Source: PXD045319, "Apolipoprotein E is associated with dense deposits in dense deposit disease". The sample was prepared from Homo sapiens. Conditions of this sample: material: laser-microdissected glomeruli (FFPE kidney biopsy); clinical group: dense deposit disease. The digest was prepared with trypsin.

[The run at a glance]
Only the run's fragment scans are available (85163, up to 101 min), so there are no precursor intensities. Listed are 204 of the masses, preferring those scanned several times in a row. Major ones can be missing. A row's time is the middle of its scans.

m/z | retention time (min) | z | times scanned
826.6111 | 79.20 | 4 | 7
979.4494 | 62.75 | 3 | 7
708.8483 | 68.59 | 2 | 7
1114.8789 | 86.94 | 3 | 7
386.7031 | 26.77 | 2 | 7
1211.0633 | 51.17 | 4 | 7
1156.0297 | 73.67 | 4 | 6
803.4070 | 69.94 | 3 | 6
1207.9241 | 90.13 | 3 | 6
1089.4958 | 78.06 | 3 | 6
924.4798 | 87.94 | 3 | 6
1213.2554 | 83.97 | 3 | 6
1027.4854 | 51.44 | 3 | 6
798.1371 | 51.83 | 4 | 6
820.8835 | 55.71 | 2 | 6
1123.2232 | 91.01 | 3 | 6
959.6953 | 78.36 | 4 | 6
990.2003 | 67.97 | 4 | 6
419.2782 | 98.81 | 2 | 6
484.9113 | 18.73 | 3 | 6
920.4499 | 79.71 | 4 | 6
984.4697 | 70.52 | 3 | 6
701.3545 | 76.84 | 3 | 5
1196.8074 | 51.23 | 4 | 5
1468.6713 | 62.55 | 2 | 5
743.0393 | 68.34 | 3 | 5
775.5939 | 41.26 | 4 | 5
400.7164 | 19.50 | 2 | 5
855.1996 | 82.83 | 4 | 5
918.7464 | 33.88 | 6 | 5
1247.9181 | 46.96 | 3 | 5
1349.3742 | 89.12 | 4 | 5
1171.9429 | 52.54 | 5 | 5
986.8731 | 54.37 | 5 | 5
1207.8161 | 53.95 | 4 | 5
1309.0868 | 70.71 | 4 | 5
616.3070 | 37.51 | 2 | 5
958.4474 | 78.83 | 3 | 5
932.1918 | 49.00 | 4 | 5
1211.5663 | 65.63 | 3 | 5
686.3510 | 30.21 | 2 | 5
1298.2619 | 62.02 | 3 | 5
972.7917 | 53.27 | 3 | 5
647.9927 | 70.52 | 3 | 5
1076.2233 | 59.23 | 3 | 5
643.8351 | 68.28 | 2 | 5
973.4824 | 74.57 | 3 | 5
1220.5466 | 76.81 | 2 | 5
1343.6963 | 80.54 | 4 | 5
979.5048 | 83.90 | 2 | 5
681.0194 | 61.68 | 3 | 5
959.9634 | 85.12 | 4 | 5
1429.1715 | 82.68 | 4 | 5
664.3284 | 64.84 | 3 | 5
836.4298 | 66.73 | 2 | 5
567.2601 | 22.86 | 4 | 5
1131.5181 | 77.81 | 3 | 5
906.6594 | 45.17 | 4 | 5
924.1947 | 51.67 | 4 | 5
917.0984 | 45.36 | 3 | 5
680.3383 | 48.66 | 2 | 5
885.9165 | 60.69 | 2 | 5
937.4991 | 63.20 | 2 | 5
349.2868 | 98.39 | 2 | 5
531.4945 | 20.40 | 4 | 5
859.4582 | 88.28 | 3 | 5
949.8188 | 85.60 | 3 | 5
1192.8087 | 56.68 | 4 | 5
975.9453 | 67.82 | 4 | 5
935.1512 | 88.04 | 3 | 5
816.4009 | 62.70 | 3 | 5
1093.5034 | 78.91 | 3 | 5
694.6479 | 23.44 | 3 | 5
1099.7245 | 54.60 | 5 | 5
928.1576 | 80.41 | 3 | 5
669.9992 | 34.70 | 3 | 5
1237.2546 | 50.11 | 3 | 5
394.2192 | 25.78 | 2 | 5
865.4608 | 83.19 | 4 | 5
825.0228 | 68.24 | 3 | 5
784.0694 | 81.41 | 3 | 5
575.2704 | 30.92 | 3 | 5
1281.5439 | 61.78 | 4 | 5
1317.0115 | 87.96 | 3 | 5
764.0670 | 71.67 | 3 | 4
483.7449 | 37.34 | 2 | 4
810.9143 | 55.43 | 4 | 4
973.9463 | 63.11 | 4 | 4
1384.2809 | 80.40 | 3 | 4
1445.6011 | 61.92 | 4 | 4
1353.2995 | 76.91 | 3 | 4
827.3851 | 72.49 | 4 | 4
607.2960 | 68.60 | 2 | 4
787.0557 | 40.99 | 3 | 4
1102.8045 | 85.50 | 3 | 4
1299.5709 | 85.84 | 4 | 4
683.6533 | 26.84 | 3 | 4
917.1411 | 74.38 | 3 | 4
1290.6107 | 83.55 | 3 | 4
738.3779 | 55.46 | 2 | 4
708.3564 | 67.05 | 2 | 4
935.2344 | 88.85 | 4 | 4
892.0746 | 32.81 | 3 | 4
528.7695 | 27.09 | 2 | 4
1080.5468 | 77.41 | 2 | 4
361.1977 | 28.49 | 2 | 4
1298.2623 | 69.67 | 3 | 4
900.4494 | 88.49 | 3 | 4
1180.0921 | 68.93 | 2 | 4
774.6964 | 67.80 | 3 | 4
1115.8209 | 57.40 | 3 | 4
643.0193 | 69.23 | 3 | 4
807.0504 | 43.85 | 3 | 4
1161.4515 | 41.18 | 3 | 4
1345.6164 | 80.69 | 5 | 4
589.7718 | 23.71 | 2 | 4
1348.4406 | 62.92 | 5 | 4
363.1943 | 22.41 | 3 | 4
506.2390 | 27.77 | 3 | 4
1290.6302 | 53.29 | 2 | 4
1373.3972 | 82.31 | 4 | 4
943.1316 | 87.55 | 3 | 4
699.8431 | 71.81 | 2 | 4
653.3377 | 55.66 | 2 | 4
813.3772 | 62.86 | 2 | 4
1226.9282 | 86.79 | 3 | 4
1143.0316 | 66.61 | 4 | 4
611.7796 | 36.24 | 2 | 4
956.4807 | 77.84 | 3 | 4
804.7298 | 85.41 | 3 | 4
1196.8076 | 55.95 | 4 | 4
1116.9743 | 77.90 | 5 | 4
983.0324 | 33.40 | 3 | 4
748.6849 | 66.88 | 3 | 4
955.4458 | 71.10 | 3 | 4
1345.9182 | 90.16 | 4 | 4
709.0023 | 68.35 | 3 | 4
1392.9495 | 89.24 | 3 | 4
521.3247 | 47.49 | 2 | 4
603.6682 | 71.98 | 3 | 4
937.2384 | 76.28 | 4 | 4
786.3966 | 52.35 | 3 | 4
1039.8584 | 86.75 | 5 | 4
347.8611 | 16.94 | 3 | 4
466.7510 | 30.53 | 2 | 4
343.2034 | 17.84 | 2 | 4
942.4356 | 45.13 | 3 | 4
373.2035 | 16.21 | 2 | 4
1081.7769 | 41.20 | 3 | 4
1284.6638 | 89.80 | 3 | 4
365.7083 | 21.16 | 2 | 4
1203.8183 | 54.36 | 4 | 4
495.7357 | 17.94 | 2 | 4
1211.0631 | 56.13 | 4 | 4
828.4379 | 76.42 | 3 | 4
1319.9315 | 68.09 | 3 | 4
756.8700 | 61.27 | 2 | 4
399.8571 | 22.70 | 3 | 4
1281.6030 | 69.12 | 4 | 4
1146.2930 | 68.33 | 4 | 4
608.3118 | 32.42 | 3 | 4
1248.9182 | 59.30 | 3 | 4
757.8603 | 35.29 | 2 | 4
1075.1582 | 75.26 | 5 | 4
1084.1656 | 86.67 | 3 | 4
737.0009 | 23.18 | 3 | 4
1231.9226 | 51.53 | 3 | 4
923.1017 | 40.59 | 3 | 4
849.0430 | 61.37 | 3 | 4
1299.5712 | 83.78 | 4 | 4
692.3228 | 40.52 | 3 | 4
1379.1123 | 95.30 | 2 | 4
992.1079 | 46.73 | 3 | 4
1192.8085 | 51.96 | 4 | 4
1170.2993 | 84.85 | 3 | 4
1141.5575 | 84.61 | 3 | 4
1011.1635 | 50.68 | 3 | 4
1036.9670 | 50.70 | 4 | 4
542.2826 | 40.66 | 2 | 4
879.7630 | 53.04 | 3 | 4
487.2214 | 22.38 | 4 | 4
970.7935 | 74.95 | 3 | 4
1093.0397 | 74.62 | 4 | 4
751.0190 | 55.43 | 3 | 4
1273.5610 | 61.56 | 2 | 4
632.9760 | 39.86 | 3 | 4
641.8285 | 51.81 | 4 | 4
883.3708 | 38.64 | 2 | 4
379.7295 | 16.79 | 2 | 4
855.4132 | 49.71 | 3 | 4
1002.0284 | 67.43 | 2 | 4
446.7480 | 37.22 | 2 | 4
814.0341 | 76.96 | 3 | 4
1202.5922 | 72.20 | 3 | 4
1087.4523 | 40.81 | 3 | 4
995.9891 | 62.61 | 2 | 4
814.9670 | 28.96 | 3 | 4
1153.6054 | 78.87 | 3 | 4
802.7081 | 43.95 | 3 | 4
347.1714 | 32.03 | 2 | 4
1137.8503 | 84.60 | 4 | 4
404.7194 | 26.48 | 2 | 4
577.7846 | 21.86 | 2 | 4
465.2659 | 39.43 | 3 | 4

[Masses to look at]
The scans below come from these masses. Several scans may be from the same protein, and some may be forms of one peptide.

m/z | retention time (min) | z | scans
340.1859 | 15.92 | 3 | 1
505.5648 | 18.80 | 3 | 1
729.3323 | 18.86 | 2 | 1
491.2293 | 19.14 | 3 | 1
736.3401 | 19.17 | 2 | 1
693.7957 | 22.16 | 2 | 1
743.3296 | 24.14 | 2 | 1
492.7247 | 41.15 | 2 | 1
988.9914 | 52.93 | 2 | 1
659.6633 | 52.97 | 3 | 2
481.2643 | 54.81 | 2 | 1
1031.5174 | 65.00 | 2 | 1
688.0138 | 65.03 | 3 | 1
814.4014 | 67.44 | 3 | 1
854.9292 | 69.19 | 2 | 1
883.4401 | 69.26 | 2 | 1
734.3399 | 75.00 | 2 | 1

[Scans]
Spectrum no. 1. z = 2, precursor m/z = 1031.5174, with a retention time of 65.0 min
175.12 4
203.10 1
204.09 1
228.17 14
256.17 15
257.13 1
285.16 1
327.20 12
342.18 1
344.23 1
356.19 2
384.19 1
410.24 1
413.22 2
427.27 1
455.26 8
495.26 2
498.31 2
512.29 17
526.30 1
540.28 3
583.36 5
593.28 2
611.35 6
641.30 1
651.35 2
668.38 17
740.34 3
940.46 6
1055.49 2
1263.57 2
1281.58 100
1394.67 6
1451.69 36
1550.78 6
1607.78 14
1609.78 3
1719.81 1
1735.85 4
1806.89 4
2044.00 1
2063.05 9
ID: [+57.0215]-VVAQGVGIPEDSIFTMADR (prob. 0.65)
Source protein: Protein AMBP (AMBP, P02760), if the peptide is right
Ion assignments: y_1 = 175.12, a_2 = 228.17, b_2 = 256.17, internal AQG = 257.13, internal QGV = 285.16, b_3 = 327.20, internal QGVG = 342.18, internal VAQG = 356.19, a_4 = 427.27, b_4 = 455.26, b_5-17 = 495.26, b_5 = 512.29, a_6 = 583.36, y_5 = 593.28, b_6 = 611.35, y_11^2+ = 641.30, b_7-17 = 651.35, b_7 = 668.38, y_6 = 740.34, y_8 = 940.46, y_9 = 1055.49, y_11-18 = 1263.57, y_11 = 1281.58, y_12 = 1394.67, y_13 = 1451.69, y_14 = 1550.78, y_15 = 1607.78, y_16 = 1735.85, y_17 = 1806.89

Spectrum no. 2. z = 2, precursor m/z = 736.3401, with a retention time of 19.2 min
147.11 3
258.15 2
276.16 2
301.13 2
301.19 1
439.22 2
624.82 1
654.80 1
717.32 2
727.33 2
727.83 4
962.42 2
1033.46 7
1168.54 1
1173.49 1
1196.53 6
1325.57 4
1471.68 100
ID: K[+14.0157]GVC[+57.0215]EETSGAYEK (prob. 0.80)
Source protein: Protein AMBP (AMBP, P02760), if the peptide is right
Ion assignments: y_1 = 147.11, y_2-18 = 258.15, y_2 = 276.16, y_3 = 439.22, b_6 = 717.32, p-18^2+ = 727.33, p-17^2+ = 727.83, b_9 = 962.42, b_10 = 1033.46, a_11 = 1168.54, y_10 = 1173.49, b_11 = 1196.53, b_12 = 1325.57, p = 1471.68

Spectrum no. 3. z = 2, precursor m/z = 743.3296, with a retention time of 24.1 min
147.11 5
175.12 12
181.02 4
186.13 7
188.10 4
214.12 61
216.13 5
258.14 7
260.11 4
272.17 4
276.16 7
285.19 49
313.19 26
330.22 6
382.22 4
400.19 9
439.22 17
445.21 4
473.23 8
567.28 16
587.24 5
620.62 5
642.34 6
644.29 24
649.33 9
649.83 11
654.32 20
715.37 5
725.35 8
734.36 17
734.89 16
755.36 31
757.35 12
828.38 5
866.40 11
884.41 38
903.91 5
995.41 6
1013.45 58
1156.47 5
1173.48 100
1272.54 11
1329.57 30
ID: K[+27.9949]GVC[+57.0215]EETSGAYEK (prob. 0.90)
Source protein: Protein AMBP (AMBP, P02760)
Ion assignments: y_1 = 147.11, a_2 = 186.13, b_2 = 214.12, y_2-18 = 258.14, internal VC[+57.0215] = 260.11, y_2 = 276.16, a_3 = 285.19, b_3 = 313.19, y_3 = 439.22, b_4 = 473.23, y_5 = 567.28, y_10^2+ = 587.24, y_6 = 654.32, y_7 = 755.36, y_8-18 = 866.40, y_8 = 884.41, y_9 = 1013.45, y_10-17 = 1156.47, y_10 = 1173.48, y_11 = 1272.54, y_12 = 1329.57

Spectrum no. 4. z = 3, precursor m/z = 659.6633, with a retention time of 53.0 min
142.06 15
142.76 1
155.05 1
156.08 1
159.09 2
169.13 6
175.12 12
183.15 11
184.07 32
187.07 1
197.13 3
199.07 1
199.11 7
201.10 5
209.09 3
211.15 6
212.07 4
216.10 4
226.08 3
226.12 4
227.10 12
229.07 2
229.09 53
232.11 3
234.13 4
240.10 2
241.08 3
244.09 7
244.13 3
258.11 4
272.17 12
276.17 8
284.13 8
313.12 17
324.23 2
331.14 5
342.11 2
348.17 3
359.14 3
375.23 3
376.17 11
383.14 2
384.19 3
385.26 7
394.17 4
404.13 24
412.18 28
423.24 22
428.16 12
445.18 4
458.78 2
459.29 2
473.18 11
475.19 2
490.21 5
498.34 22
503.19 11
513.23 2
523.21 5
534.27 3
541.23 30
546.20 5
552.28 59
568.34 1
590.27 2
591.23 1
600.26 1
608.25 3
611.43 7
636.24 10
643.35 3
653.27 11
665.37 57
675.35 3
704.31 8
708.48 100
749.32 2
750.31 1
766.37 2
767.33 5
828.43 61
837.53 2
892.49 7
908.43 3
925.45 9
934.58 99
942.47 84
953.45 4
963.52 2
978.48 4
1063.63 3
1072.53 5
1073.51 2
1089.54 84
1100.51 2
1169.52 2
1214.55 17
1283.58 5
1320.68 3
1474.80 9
ID: [+57.0215]-GEC[+57.0215]VPGEQEPEPILIPR (prob. 0.70)
Source protein: Protein AMBP (AMBP, P02760), if the peptide is right
Ion assignments: y_1 = 175.12, a_2 = 216.10, b_2-18 = 226.08, b_2 = 244.09, y_2 = 272.17, internal PGE = 284.13, internal PIL = 324.23, y_3 = 385.26, b_3 = 404.13, internal PGEQ = 412.18, y_8-18^2+ = 458.78, y_8-18^2+ iso1 = 459.29, y_4 = 498.34, b_4 = 503.19, internal PGEQE = 541.23, b_5 = 600.26, y_5 = 611.43, y_6 = 708.48, y_7 = 837.53, y_8 = 934.58, y_9 = 1063.63, y_13 = 1474.80

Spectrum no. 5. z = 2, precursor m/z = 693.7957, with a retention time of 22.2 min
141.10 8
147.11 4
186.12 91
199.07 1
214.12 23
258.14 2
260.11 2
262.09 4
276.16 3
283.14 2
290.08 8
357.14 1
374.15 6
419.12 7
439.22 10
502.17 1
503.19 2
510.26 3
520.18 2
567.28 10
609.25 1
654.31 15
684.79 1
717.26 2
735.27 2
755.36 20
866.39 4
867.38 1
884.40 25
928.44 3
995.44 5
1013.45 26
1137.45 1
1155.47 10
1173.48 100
Against scan 3, the neutral mass is about 99.07 Da lighter. Shared peaks include scan 3's y_2, y_3, y_5, y_6, y_7, y_8, y_9 and y_10. Shifted by that mass: scan 3's b_3 to 214.12 (b_2 here), b_4 to 374.15 (b_3 here).
ID: [+57.0215]-GVC[+57.0215]EETSGAYEK (prob. 0.60)
Source protein: Protein AMBP (AMBP, P02760), if the peptide is right
Ion assignments: y_1 = 147.11, a_2 = 186.12, b_2 = 214.12, y_2-18 = 258.14, internal VC[+57.0215] = 260.11, internal C[+57.0215]E-28 = 262.09, y_2 = 276.16, internal C[+57.0215]E = 290.08, b_3 = 374.15, internal C[+57.0215]EE = 419.12, y_3 = 439.22, b_4 = 503.19, y_4 = 510.26, internal C[+57.0215]EET = 520.18, y_5 = 567.28, y_6 = 654.31, p-18^2+ = 684.79, y_7 = 755.36, y_8-18 = 866.39, y_8-17 = 867.38, y_8 = 884.40, y_9-18 = 995.44, y_9 = 1013.45, y_10-18 = 1155.47, y_10 = 1173.48

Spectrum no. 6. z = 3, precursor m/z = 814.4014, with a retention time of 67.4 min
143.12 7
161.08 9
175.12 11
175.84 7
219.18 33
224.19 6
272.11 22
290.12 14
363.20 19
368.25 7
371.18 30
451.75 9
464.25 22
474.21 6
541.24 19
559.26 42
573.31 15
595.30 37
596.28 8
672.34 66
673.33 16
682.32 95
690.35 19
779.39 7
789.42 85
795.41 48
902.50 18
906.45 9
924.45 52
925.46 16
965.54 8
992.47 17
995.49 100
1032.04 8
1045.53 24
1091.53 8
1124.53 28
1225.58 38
ID: [+57.0215]-MTVSTLVLGEGATEAEISMTSTR (prob. 0.70)
Source protein: Protein AMBP (AMBP, P02760), if the peptide is right
Ion assignments: a_1 = 161.08, y_1 = 175.12, b_2-18 = 272.11, b_2 = 290.12, y_3 = 363.20, b_3-18 = 371.18, y_4 = 464.25, b_5-18 = 559.26, y_5 = 595.30, b_6-18 = 672.34, y_6 = 682.32, b_6 = 690.35, b_7 = 789.42, y_7 = 795.41, b_8 = 902.50, y_8-18 = 906.45, y_8 = 924.45, y_9 = 995.49, y_10 = 1124.53, y_11 = 1225.58

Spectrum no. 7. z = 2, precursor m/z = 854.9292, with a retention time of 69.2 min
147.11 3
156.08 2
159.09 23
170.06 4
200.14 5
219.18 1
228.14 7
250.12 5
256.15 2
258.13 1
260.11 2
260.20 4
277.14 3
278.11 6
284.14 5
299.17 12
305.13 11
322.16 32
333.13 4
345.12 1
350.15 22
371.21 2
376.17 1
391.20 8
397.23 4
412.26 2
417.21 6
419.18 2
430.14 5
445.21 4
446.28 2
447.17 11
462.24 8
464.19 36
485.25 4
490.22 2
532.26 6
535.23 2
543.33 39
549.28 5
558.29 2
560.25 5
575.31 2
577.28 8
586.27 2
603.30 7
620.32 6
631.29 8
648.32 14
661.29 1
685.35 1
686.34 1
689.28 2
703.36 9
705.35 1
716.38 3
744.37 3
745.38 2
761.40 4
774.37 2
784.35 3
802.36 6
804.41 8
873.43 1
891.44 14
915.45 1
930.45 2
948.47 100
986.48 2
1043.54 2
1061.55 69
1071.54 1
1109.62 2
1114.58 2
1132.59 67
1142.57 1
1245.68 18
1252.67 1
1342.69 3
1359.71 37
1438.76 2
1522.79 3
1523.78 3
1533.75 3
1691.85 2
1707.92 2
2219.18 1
ID: WYNLAIGSTC[+57.0215]PWLK (prob. 0.99)
Source protein: Protein AMBP (AMBP, P02760)
Ion assignments: y_1 = 147.11, W immonium = 159.09, internal NL-28 = 200.14, internal NL = 228.14, internal PW-28 = 256.15, y_2 = 260.20, internal YN = 278.11, internal PW = 284.14, internal NLA = 299.17, a_2 = 322.16, b_2 = 350.15, internal YNL = 391.20, internal PWL = 397.23, internal NLAI = 412.26, y_3 = 446.28, b_3-17 = 447.17, internal YNLA = 462.24, b_3 = 464.19, y_4 = 543.33, a_4 = 549.28, y_10-17^2+ = 558.29, b_4-17 = 560.25, b_4 = 577.28, a_5 = 620.32, b_5-17 = 631.29, b_5 = 648.32, y_5 = 703.36, b_6-17 = 744.37, b_6 = 761.40, y_6 = 804.41, y_7-18 = 873.43, y_7 = 891.44, y_8-18 = 930.45, y_8 = 948.47, y_9-18 = 1043.54, y_9 = 1061.55, y_10-18 = 1114.58, y_10 = 1132.59, y_11 = 1245.68, y_12-17 = 1342.69, y_12 = 1359.71

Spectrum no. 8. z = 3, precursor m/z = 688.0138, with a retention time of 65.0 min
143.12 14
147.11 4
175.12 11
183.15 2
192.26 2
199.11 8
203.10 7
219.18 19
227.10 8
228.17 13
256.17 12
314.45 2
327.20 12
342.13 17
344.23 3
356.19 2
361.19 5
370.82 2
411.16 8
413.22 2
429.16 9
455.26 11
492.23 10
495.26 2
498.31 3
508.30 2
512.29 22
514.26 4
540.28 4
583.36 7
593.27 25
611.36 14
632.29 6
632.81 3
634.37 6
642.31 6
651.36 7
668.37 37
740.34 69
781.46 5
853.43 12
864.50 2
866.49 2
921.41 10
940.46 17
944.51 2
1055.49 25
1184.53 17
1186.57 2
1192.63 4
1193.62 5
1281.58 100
ID: [+57.0215]-VVAQGVGIPEDSIFTMADR (prob. 0.75)
Source protein: Protein AMBP (AMBP, P02760), if the peptide is right
Ion assignments: y_1 = 175.12, internal PE-28 = 199.11, internal PE = 227.10, a_2 = 228.17, b_2 = 256.17, b_3 = 327.20, internal PED = 342.13, internal VAQG = 356.19, y_3 = 361.19, internal PEDS = 429.16, b_4 = 455.26, y_4 = 492.23, b_5-17 = 495.26, b_5 = 512.29, a_6 = 583.36, y_5 = 593.27, b_6 = 611.36, y_11-18^2+ = 632.29, b_7-17 = 651.36, b_7 = 668.37, y_6 = 740.34, b_8 = 781.46, y_7 = 853.43, y_8 = 940.46, y_9 = 1055.49, y_10 = 1184.53, y_11 = 1281.58

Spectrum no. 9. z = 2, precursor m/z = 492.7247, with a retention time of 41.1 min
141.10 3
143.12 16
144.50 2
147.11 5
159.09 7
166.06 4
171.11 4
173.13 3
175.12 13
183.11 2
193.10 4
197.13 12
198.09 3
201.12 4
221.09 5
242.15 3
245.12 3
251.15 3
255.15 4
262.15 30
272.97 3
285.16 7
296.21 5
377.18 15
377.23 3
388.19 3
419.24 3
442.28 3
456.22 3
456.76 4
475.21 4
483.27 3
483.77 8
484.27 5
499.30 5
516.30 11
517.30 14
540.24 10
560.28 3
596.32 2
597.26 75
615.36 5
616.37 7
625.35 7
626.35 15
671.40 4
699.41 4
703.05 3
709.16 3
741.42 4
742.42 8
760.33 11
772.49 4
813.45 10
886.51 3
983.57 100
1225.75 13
ID: [-17.0265]-QIYGYDSR (prob. 0.99)
Source protein: Serine protease 23 (PRSS23, O95084)
Ion assignments: y_1 = 175.12, a_2 = 197.13, y_2-17 = 245.12, y_2 = 262.15, y_3 = 377.18, b_3 = 388.19, y_4 = 540.24, y_5 = 597.26, y_6 = 760.33

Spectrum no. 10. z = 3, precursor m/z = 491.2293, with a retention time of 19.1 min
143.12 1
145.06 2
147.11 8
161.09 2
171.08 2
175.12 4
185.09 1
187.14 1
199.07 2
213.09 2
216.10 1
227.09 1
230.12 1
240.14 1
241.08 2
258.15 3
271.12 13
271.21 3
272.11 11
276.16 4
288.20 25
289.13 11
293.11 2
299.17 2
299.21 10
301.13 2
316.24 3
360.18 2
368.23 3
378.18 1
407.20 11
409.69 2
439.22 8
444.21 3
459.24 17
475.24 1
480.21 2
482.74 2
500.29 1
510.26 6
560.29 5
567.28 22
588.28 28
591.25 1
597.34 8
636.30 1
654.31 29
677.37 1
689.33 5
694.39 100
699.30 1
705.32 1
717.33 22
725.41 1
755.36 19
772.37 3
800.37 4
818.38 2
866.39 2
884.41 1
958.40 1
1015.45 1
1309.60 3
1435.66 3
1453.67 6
Against scan 3, the neutral mass is about 13.98 Da lighter. Recurring here: scan 3's y_1, y_2, y_3, y_5, y_6, y_7 and y_8. Moved by the same mass: scan 3's b_3 to 299.21, b_4 to 459.24.
ID: K[+14.0157]GVC[+57.0215]EETSGAYEK (prob. 0.90)
Source protein: Protein AMBP (AMBP, P02760)
Ion assignments: internal SG = 145.06, y_1 = 147.11, internal SGA = 216.10, b_4^2+ = 230.12, y_2-18 = 258.15, a_3 = 271.21, y_2 = 276.16, internal YE = 293.11, b_3 = 299.21, y_7^2+ = 378.18, b_7^2+ = 409.69, y_3 = 439.22, b_8-18^2+ = 444.21, b_4 = 459.24, y_4 = 510.26, a_5 = 560.29, y_5 = 567.28, b_5 = 588.28, y_6-18 = 636.30, y_6 = 654.31, b_6 = 717.33, y_7 = 755.36, b_7-18 = 800.37, b_7 = 818.38, y_8-18 = 866.39, y_8 = 884.41, b_10-18 = 1015.45

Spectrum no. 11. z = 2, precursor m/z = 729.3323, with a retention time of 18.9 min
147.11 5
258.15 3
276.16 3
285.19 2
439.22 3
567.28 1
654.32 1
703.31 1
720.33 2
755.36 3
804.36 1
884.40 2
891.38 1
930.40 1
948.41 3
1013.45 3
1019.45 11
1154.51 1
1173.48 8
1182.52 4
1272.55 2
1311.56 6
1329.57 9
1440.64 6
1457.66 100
Relative to scan 10, the neutral mass is about 14.02 Da lighter. Shared peaks include that scan's y_1, y_2, y_3, y_5, y_6, y_7 and y_8. Moved by the same mass: scan 10's b_3 to 285.19, b_6 to 703.31, b_7 to 804.36.
ID: KGVC[+57.0215]EETSGAYEK (prob. 0.99)
Source protein: Protein AMBP (AMBP, P02760)
Ion assignments: y_1 = 147.11, y_2-18 = 258.15, y_2 = 276.16, b_3 = 285.19, y_3 = 439.22, y_5 = 567.28, y_6 = 654.32, b_6 = 703.31, p-18^2+ = 720.33, y_7 = 755.36, b_7 = 804.36, y_8 = 884.40, b_8 = 891.38, b_9-18 = 930.40, b_9 = 948.41, y_9 = 1013.45, b_10 = 1019.45, y_10 = 1173.48, b_11 = 1182.52, y_11 = 1272.55, b_12 = 1311.56, y_12 = 1329.57, p = 1457.66

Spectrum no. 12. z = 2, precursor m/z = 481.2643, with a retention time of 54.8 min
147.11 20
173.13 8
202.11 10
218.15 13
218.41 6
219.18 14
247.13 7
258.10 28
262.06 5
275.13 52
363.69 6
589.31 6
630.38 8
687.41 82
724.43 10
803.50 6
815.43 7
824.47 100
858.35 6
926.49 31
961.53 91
ID: HHGPTITAK (prob. 0.99)
Source protein: Protein AMBP (AMBP, P02760)
Ion assignments: y_1 = 147.11, y_2 = 218.15, a_2 = 247.13, b_2 = 275.13, b_7-18^2+ = 363.69, y_6 = 630.38, y_7 = 687.41, b_8 = 815.43, y_8 = 824.47, p = 961.53

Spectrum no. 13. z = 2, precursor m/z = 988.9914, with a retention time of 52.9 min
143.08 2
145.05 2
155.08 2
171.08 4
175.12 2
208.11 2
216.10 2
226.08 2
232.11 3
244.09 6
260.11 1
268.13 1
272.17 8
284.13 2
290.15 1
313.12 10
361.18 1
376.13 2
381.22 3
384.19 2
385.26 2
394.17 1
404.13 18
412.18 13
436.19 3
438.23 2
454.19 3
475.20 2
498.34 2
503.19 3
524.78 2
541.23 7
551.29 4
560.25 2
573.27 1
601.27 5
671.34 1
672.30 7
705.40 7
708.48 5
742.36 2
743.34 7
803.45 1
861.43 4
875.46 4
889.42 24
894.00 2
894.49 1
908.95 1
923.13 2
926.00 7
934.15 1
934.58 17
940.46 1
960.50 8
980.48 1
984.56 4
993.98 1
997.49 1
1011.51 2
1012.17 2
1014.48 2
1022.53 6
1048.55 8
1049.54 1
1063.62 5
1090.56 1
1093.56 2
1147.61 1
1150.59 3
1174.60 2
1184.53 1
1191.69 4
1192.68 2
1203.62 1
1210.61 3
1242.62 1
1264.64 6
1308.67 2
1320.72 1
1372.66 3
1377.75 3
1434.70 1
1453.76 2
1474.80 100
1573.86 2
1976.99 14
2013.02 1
ID: [+57.0215]-GEC[+57.0215]VPGEQEPEPILIPR (prob. 0.70)
Source protein: Protein AMBP (AMBP, P02760), if the peptide is right
Ion assignments: internal PG = 155.08, y_1 = 175.12, a_2 = 216.10, b_2-18 = 226.08, internal C[+57.0215]V-28 = 232.11, b_2 = 244.09, internal C[+57.0215]V = 260.11, y_2 = 272.17, internal PGE = 284.13, a_3 = 376.13, y_3 = 385.26, b_3 = 404.13, internal PGEQ = 412.18, a_4 = 475.20, y_4 = 498.34, b_4 = 503.19, internal PGEQE = 541.23, y_6 = 708.48, y_8 = 934.58, p-17^2+ = 980.48, y_9 = 1063.62, y_10 = 1191.69, y_11 = 1320.72, y_12 = 1377.75, y_13 = 1474.80, y_14 = 1573.86, p = 1976.99

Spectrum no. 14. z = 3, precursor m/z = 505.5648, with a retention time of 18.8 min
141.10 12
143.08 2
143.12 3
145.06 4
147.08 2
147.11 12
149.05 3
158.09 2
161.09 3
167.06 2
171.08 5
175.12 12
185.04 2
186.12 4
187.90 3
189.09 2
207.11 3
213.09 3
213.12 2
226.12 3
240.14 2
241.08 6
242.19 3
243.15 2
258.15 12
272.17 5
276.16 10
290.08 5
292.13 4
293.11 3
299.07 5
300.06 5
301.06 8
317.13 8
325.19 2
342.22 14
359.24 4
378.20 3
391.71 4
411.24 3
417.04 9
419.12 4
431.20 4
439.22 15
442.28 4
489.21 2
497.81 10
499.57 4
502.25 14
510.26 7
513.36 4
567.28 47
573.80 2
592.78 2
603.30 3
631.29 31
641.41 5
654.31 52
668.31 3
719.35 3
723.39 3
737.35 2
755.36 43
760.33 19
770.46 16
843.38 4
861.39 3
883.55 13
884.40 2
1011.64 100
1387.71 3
Against scan 11, the neutral mass is about 57.02 Da heavier. Recurring here: scan 11's y_1, y_2, y_3, y_5, y_6, y_7 and y_8. Shifted by that mass: scan 11's b_3 to 342.22, b_6 to 760.33, b_7 to 861.39.
ID: [+57.0215]-KGVC[+57.0215]EETSGAYEK (prob. 0.80); alternatively K[+57.0215]GVC[+57.0215]EETSGAYEK (prob. 0.10)
The doubt is over which residue is modified.
Source protein: Protein AMBP (AMBP, P02760)
Ion assignments, taking the likeliest candidate: internal SG = 145.06, y_1 = 147.11, internal TS-28 = 161.09, internal TS-18 = 171.08, b_1 = 186.12, internal TS = 189.09, b_2-17 = 226.12, b_2 = 243.15, y_2-18 = 258.15, y_2 = 276.16, internal C[+57.0215]E = 290.08, internal GAY = 292.13, internal YE = 293.11, internal GVC[+57.0215] = 317.13, b_3-17 = 325.19, b_3 = 342.22, internal C[+57.0215]EE = 419.12, b_7^2+ = 431.20, y_3 = 439.22, p-18^3+ = 499.57, b_4 = 502.25, y_4 = 510.26, y_5 = 567.28, a_5 = 603.30, b_5 = 631.29, y_6 = 654.31, y_7-18 = 737.35, y_7 = 755.36, b_6 = 760.33, b_7-18 = 843.38, b_7 = 861.39, y_8 = 884.40

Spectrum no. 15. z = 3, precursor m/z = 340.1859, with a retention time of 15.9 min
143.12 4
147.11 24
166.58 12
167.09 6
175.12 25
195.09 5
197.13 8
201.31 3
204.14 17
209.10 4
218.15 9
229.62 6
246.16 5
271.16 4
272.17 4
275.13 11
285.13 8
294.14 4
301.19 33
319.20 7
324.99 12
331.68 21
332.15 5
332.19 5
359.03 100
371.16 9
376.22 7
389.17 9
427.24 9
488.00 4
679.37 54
Compared with scan 12, this peptide measures about 57.02 Da heavier. The peaks in common include scan 12's y_1 and y_2. Shifted by that mass: that scan's b_2 to 332.15.
ID: [+57.0215]-HHGPTITAK (prob. 0.65); alternatively HH[+57.0215]GPTITAK (prob. 0.05)
The doubt is over which residue is modified.
Source protein: Protein AMBP (AMBP, P02760), if the peptide is right
Ion assignments, taking the likeliest candidate: y_1 = 147.11, b_2^2+ = 166.58, a_1 = 167.09, b_1 = 195.09, y_2 = 218.15, b_5-18^2+ = 285.13, b_5^2+ = 294.14, y_3-18 = 301.19, y_3 = 319.20, b_2 = 332.15, b_3-18 = 371.16, b_3 = 389.17

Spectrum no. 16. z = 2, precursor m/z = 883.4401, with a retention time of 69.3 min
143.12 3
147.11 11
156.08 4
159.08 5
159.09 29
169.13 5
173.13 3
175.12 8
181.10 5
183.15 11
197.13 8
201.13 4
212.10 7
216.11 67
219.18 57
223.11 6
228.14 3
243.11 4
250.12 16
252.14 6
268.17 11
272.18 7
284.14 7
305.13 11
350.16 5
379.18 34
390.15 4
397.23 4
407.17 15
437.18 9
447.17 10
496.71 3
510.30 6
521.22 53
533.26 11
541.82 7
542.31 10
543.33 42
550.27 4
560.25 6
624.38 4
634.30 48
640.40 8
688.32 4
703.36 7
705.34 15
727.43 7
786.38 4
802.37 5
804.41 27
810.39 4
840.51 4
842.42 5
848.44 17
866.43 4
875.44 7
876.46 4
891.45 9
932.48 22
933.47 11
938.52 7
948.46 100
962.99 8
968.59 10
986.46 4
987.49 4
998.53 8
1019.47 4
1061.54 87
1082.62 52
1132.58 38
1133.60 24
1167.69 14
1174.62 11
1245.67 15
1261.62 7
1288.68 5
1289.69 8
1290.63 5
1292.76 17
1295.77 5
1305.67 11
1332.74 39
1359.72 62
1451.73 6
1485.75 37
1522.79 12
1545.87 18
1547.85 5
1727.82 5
Compared with scan 7, the neutral mass is about 57.02 Da heavier. Shared peaks include that scan's y_5, y_6, y_7, y_8, y_9, y_10, y_11 and y_12. Moved by the same mass: that scan's b_2 to 407.17, b_3 to 521.22, b_4 to 634.30, b_5 to 705.34.
ID: [+57.0215]-WYNLAIGSTC[+57.0215]PWLK (prob. 0.90)
Source protein: Protein AMBP (AMBP, P02760)
Ion assignments: y_1 = 147.11, W immonium = 159.09, a_1 = 216.11, internal NL = 228.14, internal PW = 284.14, a_2 = 379.18, internal PWL = 397.23, b_2 = 407.17, b_3 = 521.22, y_4 = 543.33, b_4 = 634.30, b_5-17 = 688.32, y_5 = 703.36, b_5 = 705.34, y_6 = 804.41, b_7 = 875.44, y_7 = 891.45, y_8 = 948.46, y_9 = 1061.54, y_10 = 1132.58, y_11 = 1245.67, y_12 = 1359.72, y_13 = 1522.79

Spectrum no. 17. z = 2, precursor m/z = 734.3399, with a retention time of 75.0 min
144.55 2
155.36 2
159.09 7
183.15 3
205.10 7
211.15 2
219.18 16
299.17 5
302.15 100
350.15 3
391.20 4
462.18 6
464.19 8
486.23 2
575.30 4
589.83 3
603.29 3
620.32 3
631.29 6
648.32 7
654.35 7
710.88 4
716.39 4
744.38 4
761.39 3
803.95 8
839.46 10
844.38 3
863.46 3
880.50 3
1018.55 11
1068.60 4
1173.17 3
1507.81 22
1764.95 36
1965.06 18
Relative to scan 7, the neutral mass is about 241.18 Da lighter. Shared peaks include that scan's b_2, b_3, b_5 and b_6. Shifted by that mass: scan 7's y_3 to 205.10 (y_1 here), y_4 to 302.15 (y_2 here), y_5 to 462.18 (y_3 here).
ID: WYNLAIGSTC[+57.0215]PW (prob. 0.99)
Source protein: Protein AMBP (AMBP, P02760)
Ion assignments: W immonium = 159.09, y_1 = 205.10, internal NLA = 299.17, y_2 = 302.15, b_2 = 350.15, internal YNL = 391.20, y_3 = 462.18, b_3 = 464.19, a_5 = 620.32, b_5-17 = 631.29, b_5 = 648.32, b_6-17 = 744.38, b_6 = 761.39

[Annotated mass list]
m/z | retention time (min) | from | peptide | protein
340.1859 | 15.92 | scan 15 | [+57.0215]-HHGPTITAK (uncertain) | AMBP, if the peptide is right
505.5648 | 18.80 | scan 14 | [+57.0215]-KGVC[+57.0215]EETSGAYEK (site uncertain) | AMBP
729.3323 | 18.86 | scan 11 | KGVC[+57.0215]EETSGAYEK | AMBP
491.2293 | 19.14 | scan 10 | K[+14.0157]GVC[+57.0215]EETSGAYEK | AMBP
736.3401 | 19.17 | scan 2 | K[+14.0157]GVC[+57.0215]EETSGAYEK (uncertain) | AMBP, if the peptide is right
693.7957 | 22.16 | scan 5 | [+57.0215]-GVC[+57.0215]EETSGAYEK (uncertain) | AMBP, if the peptide is right
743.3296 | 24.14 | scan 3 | K[+27.9949]GVC[+57.0215]EETSGAYEK | AMBP
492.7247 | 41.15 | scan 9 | [-17.0265]-QIYGYDSR | PRSS23
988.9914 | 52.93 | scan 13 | [+57.0215]-GEC[+57.0215]VPGEQEPEPILIPR (uncertain) | AMBP, if the peptide is right
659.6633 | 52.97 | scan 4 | [+57.0215]-GEC[+57.0215]VPGEQEPEPILIPR (uncertain) | AMBP, if the peptide is right
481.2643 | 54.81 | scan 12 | HHGPTITAK | AMBP
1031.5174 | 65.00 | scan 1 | [+57.0215]-VVAQGVGIPEDSIFTMADR (uncertain) | AMBP, if the peptide is right
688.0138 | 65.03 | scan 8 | [+57.0215]-VVAQGVGIPEDSIFTMADR (uncertain) | AMBP, if the peptide is right
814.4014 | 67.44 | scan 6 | [+57.0215]-MTVSTLVLGEGATEAEISMTSTR (uncertain) | AMBP, if the peptide is right
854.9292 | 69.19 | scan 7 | WYNLAIGSTC[+57.0215]PWLK | AMBP
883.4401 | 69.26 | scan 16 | [+57.0215]-WYNLAIGSTC[+57.0215]PWLK | AMBP
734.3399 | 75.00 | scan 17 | WYNLAIGSTC[+57.0215]PW | AMBP

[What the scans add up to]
- Scans 3, 7, 10, 11, 12, 14, 16 and 17: 4 peptides of Protein AMBP (AMBP, P02760). These scans cover residues 44-57, 88-100 and 141-149 of its 352 residues. Scans 1, 2, 4, 5, 6, 8, 13 and 15 may belong here too.